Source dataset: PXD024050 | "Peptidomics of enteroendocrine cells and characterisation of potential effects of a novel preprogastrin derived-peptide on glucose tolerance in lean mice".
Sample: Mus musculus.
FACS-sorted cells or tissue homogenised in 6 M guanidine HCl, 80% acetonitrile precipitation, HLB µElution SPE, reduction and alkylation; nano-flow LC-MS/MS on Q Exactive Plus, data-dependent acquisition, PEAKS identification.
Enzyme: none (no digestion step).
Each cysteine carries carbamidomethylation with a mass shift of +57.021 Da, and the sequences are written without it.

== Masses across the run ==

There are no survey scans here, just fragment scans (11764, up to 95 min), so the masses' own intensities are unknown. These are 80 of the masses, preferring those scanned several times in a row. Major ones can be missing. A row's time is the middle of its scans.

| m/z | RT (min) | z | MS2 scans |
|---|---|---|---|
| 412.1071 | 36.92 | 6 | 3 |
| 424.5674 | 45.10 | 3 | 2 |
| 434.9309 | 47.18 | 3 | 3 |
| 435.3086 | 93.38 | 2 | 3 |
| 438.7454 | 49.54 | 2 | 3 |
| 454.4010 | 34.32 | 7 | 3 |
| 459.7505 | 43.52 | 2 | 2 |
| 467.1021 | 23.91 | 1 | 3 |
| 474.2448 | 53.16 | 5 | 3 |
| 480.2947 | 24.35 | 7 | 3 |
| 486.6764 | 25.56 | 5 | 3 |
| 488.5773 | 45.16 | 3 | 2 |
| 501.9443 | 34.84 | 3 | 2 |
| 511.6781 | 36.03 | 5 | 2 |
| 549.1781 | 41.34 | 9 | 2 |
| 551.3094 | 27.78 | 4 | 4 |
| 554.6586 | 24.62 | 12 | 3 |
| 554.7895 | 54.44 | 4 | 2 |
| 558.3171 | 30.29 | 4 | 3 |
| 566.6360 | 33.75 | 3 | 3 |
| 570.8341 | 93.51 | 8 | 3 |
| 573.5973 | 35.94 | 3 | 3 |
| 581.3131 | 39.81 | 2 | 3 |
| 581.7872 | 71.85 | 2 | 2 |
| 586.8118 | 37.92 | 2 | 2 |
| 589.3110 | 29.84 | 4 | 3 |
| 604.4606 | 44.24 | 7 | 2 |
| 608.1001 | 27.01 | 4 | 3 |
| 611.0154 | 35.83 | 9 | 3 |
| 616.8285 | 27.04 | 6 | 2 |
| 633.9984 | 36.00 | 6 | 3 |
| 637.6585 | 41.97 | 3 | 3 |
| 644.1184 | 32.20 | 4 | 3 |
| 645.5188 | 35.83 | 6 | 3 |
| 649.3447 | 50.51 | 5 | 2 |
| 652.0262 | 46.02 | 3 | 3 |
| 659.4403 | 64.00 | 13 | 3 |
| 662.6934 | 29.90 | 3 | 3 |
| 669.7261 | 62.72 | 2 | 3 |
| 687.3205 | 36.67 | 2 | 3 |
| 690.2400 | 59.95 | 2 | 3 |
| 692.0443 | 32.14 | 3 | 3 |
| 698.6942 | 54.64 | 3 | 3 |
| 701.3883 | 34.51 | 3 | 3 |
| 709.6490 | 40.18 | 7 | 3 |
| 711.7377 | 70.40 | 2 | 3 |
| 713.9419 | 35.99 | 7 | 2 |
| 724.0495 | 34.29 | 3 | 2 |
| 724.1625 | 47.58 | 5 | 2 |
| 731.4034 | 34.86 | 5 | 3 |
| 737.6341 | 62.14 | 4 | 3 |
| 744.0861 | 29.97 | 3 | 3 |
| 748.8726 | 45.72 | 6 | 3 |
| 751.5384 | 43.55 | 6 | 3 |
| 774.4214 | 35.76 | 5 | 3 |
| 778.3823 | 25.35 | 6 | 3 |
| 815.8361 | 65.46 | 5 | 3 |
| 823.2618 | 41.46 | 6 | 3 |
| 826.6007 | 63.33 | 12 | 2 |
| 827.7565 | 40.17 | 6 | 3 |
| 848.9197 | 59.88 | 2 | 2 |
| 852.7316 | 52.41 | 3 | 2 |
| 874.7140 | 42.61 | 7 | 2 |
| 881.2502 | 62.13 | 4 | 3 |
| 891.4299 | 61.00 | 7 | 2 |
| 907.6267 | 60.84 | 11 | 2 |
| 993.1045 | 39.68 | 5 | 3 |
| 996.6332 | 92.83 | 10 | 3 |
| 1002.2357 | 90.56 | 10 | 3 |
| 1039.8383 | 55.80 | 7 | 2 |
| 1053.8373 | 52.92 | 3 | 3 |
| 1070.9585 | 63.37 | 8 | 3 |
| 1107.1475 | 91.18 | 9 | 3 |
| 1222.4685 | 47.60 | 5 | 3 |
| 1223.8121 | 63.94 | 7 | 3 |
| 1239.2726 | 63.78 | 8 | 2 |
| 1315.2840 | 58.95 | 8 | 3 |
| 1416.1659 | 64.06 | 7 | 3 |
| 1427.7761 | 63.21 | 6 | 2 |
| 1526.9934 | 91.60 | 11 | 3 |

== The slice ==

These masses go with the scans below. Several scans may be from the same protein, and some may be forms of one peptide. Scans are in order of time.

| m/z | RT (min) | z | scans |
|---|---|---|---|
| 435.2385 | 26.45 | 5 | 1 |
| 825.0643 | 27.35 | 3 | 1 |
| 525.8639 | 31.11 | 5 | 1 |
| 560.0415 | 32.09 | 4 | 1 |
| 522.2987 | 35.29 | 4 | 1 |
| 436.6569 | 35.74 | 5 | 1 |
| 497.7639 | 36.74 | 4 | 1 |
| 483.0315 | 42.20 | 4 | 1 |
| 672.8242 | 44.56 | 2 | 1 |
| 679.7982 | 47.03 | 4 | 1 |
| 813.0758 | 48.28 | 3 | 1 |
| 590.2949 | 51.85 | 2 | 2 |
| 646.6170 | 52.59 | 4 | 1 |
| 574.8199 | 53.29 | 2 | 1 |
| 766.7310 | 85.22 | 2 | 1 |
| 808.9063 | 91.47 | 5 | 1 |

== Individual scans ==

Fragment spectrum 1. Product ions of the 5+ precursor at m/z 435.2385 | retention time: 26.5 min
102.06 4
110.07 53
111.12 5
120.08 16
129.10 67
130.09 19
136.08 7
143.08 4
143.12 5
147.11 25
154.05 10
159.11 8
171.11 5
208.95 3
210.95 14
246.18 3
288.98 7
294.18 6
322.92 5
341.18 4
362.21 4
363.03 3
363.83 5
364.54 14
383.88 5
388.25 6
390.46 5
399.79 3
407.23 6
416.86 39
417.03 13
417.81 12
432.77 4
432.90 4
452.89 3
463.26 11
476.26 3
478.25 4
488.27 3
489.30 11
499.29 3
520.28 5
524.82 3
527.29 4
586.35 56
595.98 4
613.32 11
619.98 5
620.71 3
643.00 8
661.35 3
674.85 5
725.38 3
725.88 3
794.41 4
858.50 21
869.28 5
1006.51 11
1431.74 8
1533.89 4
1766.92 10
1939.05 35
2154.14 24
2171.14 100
Annotated peaks: 102.06 = immonium E | 110.07 = immonium H | 120.08 = immonium F | 129.10 = y_1-H2O | 130.09 = y_1-NH3 | 147.11 = y_1 | 159.11 = y_3 2+ | 246.18 = y_2 | 341.18 = internal PTAA | 362.21 = y_7 2+ | 388.25 = y_4 | 463.26 = y_9 2+ | 489.30 = y_5 | 527.29 = y_11 2+ | 586.35 = y_6 | 643.00 = b_18 3+ | 674.85 = b_12 2+ | 725.38 = b_13 2+ | 1006.51 = b_8 | 1431.74 = b_13-H2O | 1766.92 = b_16-H2O
Rank 1: FRKEMEKGLGATTHPTAAVK - 99%

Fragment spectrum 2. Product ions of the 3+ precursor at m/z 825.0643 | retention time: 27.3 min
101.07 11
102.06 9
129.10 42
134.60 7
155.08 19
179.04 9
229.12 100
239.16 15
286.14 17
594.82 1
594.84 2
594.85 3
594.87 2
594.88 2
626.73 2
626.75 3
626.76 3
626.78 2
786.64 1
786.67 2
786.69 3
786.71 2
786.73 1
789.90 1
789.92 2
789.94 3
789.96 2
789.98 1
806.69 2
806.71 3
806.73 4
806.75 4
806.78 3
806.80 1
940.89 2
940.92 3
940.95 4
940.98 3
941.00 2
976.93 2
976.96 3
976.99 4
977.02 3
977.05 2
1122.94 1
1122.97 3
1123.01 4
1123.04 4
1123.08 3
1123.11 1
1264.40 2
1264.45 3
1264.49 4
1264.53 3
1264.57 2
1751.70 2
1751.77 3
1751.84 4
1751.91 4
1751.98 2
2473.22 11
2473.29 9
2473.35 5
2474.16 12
Annotated peaks: -
Rank 1: no peptide assigned

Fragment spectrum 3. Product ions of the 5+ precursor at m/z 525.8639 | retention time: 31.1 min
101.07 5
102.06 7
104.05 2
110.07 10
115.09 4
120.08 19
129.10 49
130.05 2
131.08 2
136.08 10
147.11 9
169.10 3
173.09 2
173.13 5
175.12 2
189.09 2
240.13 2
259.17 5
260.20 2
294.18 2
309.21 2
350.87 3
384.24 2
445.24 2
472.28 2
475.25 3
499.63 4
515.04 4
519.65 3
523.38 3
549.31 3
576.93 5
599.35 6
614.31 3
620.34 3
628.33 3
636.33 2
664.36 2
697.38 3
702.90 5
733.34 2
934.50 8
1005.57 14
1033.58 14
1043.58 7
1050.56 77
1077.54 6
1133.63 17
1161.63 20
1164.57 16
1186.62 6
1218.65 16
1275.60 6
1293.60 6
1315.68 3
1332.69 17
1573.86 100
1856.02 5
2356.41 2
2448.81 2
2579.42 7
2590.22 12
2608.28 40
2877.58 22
Annotated peaks: 101.07 = immonium Q | 102.06 = immonium E | 110.07 = immonium H | 120.08 = immonium F | 129.10 = y_1-H2O | 136.08 = immonium Y | 147.11 = y_1 | 294.18 = y_2 | 384.24 = b_4 | 934.50 = b_8 | 1005.57 = a_9 | 1033.58 = b_9 | 1077.54 = y_8 | 1133.63 = a_10 | 1161.63 = b_10 | 1164.57 = y_9 | 1218.65 = b_11 | 1275.60 = y_10-H2O | 1293.60 = y_10 | 1315.68 = b_12-NH3 | 1332.69 = b_12
Rank 1: GRAVQHREVQGNESETFRSYFK - 90%

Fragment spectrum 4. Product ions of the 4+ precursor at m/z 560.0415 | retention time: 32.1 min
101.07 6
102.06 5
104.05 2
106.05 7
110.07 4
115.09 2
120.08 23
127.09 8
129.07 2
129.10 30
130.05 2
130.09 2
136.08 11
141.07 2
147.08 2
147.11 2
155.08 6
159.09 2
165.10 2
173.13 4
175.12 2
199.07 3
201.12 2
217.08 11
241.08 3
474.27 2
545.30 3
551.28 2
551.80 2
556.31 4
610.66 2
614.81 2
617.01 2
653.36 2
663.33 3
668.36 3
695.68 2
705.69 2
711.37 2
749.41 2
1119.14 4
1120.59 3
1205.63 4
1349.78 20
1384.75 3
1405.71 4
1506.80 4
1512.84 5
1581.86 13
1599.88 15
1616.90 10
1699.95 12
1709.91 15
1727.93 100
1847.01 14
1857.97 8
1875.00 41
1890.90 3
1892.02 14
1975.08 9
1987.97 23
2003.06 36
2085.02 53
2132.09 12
Annotated peaks: 101.07 = immonium Q | 102.06 = a_1 | 106.05 = y_1 | 120.08 = immonium F | 130.05 = b_1 | 136.08 = immonium Y | 217.08 = y_2-H2O | 668.36 = b_16 3+ | 711.37 = b_17 3+ | 1349.78 = b_11 | 1512.84 = b_12 | 1581.86 = b_13-H2O | 1599.88 = b_13 | 1699.95 = a_14 | 1709.91 = b_14-H2O | 1727.93 = b_14 | 1847.01 = a_15 | 1857.97 = b_15-NH3 | 1875.00 = b_15 | 1975.08 = a_16 | 2003.06 = b_16 | 2132.09 = b_17
Rank 1: [Acetyl]-SRPVRNRKVVDYSQFQES - 90%

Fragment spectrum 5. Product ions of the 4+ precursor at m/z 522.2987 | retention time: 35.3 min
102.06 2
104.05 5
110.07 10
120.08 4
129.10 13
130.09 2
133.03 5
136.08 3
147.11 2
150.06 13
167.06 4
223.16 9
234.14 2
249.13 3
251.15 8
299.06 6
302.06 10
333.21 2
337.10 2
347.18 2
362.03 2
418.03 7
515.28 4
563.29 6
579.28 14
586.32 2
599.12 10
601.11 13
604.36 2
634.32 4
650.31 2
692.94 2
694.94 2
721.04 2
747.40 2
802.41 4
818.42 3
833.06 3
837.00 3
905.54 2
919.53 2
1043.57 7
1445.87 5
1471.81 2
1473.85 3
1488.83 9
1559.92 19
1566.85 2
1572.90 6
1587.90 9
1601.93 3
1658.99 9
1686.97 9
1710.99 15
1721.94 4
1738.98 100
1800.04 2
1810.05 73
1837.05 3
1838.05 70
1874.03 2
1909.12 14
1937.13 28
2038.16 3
Annotated peaks: 102.06 = immonium E | 104.05 = immonium M | 110.07 = immonium H | 150.06 = y_1 | 223.16 = a_2 | 249.13 = y_2 | 251.15 = b_2 | 347.18 = b_3-H2O | 747.40 = b_6 | 919.53 = b_15 2+ | 1710.99 = a_14 | 1721.94 = b_14-NH3 | 1738.98 = b_14 | 1810.05 = a_15 | 1838.05 = b_15 | 1909.12 = a_16 | 1937.13 = b_16
Rank 1: HINPERKIQIQRPQVVM - 90%

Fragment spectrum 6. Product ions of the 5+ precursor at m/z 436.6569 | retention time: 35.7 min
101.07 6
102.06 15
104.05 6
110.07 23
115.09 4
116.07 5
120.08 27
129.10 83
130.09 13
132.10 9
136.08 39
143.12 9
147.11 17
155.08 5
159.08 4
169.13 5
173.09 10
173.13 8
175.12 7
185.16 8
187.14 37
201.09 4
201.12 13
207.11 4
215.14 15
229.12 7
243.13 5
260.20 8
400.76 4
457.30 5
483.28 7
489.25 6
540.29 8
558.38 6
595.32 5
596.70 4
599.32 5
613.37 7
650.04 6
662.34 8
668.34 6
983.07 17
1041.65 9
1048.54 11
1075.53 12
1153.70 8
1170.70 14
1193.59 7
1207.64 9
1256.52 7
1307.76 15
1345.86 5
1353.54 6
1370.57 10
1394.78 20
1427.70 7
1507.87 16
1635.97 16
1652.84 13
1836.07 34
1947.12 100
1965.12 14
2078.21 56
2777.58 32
Annotated peaks: 101.07 = immonium Q | 102.06 = immonium E | 110.07 = immonium H | 173.13 = internal SL-CO | 175.12 = y_1 | 187.14 = a_2 | 201.12 = internal SL | 215.14 = b_2 | 229.12 = internal EV | 243.13 = internal LE | 400.76 = y_6 2+ | 457.30 = y_7 2+ | 558.38 = y_4 | 983.07 = y_16 2+ | 1041.65 = y_8 | 1170.70 = y_9 | 1307.76 = y_10 | 1394.78 = y_11 | 1507.87 = y_12 | 1635.97 = y_13 | 1836.07 = y_15 | 1947.12 = y_16-H2O | 1965.12 = y_16 | 2078.21 = y_17
Rank 1: TLESLKLSHEQLLEVKRR - 99%

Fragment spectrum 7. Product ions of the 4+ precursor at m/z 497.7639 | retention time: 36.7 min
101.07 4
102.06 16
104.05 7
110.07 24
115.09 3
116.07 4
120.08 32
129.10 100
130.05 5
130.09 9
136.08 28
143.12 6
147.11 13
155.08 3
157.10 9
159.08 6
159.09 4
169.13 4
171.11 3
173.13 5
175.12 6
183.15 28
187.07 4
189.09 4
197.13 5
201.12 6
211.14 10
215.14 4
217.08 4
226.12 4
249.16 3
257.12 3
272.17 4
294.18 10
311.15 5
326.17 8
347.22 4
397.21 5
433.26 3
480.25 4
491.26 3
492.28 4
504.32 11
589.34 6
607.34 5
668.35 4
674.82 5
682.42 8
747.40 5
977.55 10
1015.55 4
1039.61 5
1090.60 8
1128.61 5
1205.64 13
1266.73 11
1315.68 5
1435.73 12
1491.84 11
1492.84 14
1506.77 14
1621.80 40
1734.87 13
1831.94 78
Annotated peaks: 102.06 = immonium E | 120.08 = immonium F | 129.10 = a_2 | 130.09 = y_1-NH3 | 147.11 = y_1 | 157.10 = b_2 | 159.08 = internal DA-CO | 169.13 = internal VP-CO | 183.15 = internal PL-CO | 187.07 = internal DA | 197.13 = internal VP | 211.14 = internal PL | 294.18 = y_2 | 326.17 = internal PLD | 397.21 = internal PLDA | 504.32 = y_4 | 747.40 = y_6 | 1205.64 = y_10 | 1435.73 = y_12 | 1506.77 = y_13 | 1621.80 = y_14 | 1734.87 = y_15 | 1831.94 = y_16
Rank 1: GVPLDATEDSKKNEPIFK - 99%

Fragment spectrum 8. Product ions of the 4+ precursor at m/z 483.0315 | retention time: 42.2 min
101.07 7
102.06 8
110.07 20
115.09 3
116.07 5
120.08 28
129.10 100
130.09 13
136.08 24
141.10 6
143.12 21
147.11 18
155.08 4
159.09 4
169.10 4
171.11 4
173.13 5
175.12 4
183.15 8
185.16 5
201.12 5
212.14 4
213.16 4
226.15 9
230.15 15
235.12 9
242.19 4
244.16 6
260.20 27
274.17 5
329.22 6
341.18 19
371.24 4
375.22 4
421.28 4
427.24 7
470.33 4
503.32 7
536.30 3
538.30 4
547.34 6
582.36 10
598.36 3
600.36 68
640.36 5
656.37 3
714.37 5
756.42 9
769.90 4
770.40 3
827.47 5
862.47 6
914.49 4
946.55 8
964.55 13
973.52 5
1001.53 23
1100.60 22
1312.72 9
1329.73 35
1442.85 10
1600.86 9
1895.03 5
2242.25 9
Annotated peaks: 102.06 = immonium E | 129.10 = y_1-H2O | 130.09 = y_1-NH3 | 147.11 = y_1 | 212.14 = b_2-H2O | 230.15 = b_2 | 242.19 = y_2-H2O | 260.20 = y_2 | 329.22 = b_3 | 341.18 = internal DPK | 375.22 = y_3 | 503.32 = y_4 | 582.36 = y_5-H2O | 598.36 = b_6-H2O | 656.37 = b_12-H2O 2+ | 1312.72 = b_12-NH3 | 1329.73 = b_12
Rank 1: TKVSSLIERISDPKDLK - 99%

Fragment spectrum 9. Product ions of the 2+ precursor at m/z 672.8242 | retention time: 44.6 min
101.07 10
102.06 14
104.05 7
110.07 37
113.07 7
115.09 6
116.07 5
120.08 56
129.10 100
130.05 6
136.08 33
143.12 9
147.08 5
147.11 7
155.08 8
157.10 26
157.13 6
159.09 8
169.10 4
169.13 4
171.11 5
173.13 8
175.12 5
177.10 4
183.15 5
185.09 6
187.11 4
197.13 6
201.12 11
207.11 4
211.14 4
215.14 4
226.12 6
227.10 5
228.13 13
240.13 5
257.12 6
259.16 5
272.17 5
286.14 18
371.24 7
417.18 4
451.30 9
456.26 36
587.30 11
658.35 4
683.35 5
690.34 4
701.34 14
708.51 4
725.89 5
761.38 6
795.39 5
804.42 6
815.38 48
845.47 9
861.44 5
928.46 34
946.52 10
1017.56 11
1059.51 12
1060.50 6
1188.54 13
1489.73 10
Annotated peaks: 102.06 = immonium E | 104.05 = immonium M | 129.10 = a_2 | 157.10 = b_2 | 175.12 = y_1 | 185.09 = internal PS | 228.13 = internal LN | 272.17 = y_2 | 286.14 = b_3 | 417.18 = b_4 | 456.26 = y_4 | 587.30 = y_5 | 701.34 = y_6 | 815.38 = y_7 | 928.46 = y_8 | 1059.51 = y_9 | 1188.54 = y_10
Rank 1: GVEMLNNMPSPR - 99%

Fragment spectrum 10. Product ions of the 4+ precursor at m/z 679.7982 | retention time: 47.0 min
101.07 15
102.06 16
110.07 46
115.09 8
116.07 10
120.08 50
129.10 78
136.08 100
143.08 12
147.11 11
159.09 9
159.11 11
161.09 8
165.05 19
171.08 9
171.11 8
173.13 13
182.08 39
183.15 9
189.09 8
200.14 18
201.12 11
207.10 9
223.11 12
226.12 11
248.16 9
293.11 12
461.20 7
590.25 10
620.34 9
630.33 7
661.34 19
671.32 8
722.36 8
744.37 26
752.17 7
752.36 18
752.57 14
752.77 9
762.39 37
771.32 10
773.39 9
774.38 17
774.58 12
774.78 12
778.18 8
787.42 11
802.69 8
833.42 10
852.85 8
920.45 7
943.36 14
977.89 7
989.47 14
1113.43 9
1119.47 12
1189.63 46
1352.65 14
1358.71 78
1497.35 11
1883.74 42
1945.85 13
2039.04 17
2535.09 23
Annotated peaks: 102.06 = immonium E | 110.07 = immonium H | 120.08 = immonium F | 136.08 = immonium Y | 182.08 = y_1 | 200.14 = a_2 | 293.11 = y_2-H2O | 461.20 = internal PFTD | 590.25 = internal PFTDE | 661.34 = b_5 | 744.37 = b_6-H2O | 762.39 = b_6 | 771.32 = y_6 | 802.69 = b_20 3+ | 833.42 = b_7 | 920.45 = b_8 | 977.89 = y_16 2+ | 1119.47 = y_9 | 1883.74 = y_15 | 1945.85 = b_16 | 2535.09 = b_21
Rank 1: NLRYNTASYFDDHPNHPFTDEY - 90%

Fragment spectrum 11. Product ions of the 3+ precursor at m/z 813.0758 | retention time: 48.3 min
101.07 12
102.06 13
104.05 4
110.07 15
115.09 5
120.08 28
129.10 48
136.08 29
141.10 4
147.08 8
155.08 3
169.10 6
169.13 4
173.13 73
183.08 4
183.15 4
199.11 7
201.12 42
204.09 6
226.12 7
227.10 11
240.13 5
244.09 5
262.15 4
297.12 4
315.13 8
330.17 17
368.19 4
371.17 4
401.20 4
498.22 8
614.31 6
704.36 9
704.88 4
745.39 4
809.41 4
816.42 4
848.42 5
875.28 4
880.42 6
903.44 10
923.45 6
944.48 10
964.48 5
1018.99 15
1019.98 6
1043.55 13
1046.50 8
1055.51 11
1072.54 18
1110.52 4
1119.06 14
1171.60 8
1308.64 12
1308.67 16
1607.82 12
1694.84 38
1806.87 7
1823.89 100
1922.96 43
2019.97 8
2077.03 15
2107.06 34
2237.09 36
Annotated peaks: 101.07 = immonium Q | 102.06 = immonium E | 110.07 = immonium H | 173.13 = a_2 | 201.12 = b_2 | 262.15 = y_2 | 297.12 = internal EAN-H2O | 315.13 = internal EAN | 330.17 = b_3 | 401.20 = b_4 | 498.22 = b_5-NH3 | 614.31 = b_6 | 704.36 = y_12 2+ | 745.39 = y_6 | 816.42 = y_7 | 903.44 = y_16-H2O 2+ | 944.48 = y_8 | 1018.99 = y_18 2+ | 1055.51 = y_9-NH3 | 1072.54 = y_9 | 1110.52 = y_20-NH3 2+ | 1119.06 = y_20 2+ | 1171.60 = y_10 | 1308.67 = y_11 | 1607.82 = y_14 | 1694.84 = y_15 | 1806.87 = b_17 | 1823.89 = y_16 | 1922.96 = y_17 | 2019.97 = y_18-NH3 | 2237.09 = y_20
Rank 1: SIEANVESAEVHVQQANQQLSR - 99%

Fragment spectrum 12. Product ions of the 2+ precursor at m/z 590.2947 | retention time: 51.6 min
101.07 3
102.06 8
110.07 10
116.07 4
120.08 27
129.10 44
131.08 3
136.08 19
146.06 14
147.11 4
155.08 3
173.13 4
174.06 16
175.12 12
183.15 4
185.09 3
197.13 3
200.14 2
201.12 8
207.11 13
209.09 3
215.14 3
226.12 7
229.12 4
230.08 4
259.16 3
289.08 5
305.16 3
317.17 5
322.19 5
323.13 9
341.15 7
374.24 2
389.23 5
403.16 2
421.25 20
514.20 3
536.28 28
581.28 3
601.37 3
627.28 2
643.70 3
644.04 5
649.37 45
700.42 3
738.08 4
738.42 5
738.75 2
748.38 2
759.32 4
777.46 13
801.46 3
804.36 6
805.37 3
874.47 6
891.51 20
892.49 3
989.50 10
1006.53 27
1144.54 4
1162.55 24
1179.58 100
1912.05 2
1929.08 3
Annotated peaks: 120.08 = immonium F | 146.06 = a_1 | 174.06 = b_1 | 175.12 = y_1 | 201.12 = internal LD-CO | 229.12 = internal LD | 230.08 = internal DN | 289.08 = b_2 | 305.16 = y_2-NH3 | 322.19 = y_2 | 389.23 = y_6 2+ | 421.25 = y_3 | 514.20 = b_4-NH3 | 536.28 = y_4 | 581.28 = p-H2O 2+ | 627.28 = b_5-NH3 | 649.37 = y_5 | 777.46 = y_6 | 874.47 = y_7-NH3 | 891.51 = y_7 | 989.50 = y_8-NH3 | 1006.53 = y_8 | 1179.58 = p
Rank 1: [Acetyl]-MDNKLDVFR - 99%

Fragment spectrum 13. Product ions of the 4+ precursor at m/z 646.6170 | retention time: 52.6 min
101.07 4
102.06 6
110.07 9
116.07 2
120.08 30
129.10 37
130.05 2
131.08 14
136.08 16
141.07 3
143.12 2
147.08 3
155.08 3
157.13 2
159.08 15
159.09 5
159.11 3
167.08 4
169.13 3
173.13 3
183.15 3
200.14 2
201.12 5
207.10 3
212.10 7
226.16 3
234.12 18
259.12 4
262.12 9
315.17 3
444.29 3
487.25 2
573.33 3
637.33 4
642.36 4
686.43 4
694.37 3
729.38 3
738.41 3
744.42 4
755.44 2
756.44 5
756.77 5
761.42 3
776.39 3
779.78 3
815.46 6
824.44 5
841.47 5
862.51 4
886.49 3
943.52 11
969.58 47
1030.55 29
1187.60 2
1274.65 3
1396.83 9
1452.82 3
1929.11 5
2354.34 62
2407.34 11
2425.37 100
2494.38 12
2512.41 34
Annotated peaks: 101.07 = immonium Q | 102.06 = immonium E | 129.10 = y_1-H2O | 131.08 = a_2 | 141.07 = b_2-H2O | 159.08 = b_2 | 173.13 = internal LS-CO | 200.14 = y_3-NH3 2+ | 201.12 = internal LS | 212.10 = b_3-H2O | 226.16 = internal PK | 315.17 = internal LSN | 642.36 = p-NH3 4+ | 756.44 = y_20 3+ | 862.51 = y_15 2+ | 969.58 = y_8 | 1274.65 = b_13 | 1396.83 = y_12 | 2354.34 = y_21 | 2407.34 = y_22-H2O | 2425.37 = y_22 | 2494.38 = y_23-H2O | 2512.41 = y_23
Rank 1: ASASSTNLKDVLSNLIPKEQARIK - 90%

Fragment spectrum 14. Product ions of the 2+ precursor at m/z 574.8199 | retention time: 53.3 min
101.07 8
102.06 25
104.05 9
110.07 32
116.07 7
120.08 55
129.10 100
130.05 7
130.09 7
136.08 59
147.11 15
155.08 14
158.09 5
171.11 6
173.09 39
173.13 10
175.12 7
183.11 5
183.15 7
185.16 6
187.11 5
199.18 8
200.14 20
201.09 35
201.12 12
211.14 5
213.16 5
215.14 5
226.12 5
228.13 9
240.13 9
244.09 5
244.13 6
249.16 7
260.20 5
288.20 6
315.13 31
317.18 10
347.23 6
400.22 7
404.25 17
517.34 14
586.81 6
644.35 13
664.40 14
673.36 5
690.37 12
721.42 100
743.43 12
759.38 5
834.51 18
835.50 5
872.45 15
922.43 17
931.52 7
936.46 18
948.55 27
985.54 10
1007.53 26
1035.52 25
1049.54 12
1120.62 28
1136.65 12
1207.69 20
Annotated peaks: 102.06 = immonium E | 120.08 = immonium F | 129.10 = y_1-H2O | 130.09 = y_1-NH3 | 147.11 = y_1 | 173.09 = a_2 | 201.09 = b_2 | 260.20 = y_2 | 315.13 = b_3 | 347.23 = y_3 | 404.25 = y_4 | 517.34 = y_5 | 664.40 = y_6 | 721.42 = y_7 | 834.51 = y_8 | 931.52 = y_9-NH3 | 948.55 = y_9
Rank 1: AENLGFLGSLK - 99%

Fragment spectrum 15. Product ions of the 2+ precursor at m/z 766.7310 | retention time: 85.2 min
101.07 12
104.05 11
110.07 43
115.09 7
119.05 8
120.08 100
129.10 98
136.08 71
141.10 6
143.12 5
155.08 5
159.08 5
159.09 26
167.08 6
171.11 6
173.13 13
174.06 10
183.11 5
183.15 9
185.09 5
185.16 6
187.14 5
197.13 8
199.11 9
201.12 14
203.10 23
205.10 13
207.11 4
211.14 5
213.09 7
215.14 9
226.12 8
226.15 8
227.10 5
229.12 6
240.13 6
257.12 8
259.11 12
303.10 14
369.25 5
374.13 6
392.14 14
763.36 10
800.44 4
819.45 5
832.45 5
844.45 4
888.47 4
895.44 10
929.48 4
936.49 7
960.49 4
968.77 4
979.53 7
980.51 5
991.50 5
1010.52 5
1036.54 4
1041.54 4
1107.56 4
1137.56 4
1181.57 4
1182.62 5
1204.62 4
Annotated peaks: -
Rank 1: not identified

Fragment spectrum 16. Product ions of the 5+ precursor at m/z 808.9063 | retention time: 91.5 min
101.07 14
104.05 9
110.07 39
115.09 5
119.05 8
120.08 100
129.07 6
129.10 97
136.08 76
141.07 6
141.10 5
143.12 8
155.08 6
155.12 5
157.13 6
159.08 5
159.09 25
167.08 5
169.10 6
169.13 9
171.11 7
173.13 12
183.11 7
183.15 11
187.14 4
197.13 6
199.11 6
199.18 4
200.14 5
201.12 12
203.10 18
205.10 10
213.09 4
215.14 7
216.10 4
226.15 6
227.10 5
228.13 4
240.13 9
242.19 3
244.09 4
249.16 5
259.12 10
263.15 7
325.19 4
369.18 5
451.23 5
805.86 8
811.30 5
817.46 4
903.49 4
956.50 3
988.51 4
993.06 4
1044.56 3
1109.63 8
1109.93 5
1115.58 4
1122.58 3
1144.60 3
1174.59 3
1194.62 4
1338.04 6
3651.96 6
Annotated peaks: -
Rank 1: no confident match

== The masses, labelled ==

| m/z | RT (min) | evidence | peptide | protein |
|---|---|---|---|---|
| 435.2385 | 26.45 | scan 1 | FRKEMEKGLGATTHPTAAVK | Hk2 |
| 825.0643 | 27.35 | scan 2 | unassigned | - |
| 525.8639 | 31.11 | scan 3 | GRAVQHREVQGNESETFRSYFK | Vil1 |
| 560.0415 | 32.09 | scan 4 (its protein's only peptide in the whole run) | [Acetyl]-SRPVRNRKVVDYSQFQES | Nucks1 (rests on one peptide) |
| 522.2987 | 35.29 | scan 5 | HINPERKIQIQRPQVVM | Muc17 |
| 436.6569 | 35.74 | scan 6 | TLESLKLSHEQLLEVKRR | Hk2 |
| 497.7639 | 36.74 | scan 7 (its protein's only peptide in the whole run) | GVPLDATEDSKKNEPIFK | U2surp (rests on one peptide) |
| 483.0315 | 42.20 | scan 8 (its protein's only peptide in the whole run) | TKVSSLIERISDPKDLK | Pdia5 (rests on one peptide) |
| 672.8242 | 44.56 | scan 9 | GVEMLNNMPSPR | Sult1d1 |
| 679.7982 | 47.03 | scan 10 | NLRYNTASYFDDHPNHPFTDEY | Akr1c14 |
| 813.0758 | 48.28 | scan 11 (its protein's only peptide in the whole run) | SIEANVESAEVHVQQANQQLSR | Stx7 (rests on one peptide) |
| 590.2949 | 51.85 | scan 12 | [Acetyl]-MDNKLDVFR | Sult1d1 |
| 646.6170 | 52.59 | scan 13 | ASASSTNLKDVLSNLIPKEQARIK | Cs |
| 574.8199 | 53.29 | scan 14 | AENLGFLGSLK | Suclg2 |
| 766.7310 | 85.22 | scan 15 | unassigned | - |
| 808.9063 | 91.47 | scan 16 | unassigned | - |

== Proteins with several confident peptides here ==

- Scans 1 and 6: 2 peptides of Hexokinase-2 (Hk2, O08528). These scans cover residues 43-62 and 473-490 of its 917 residues.
- Scans 9 and 12: 2 peptides of Sulfotransferase 1 family member D1 (Sult1d1, Q3UZZ6). These scans cover residues 1-9 and 92-103 of its 295 residues.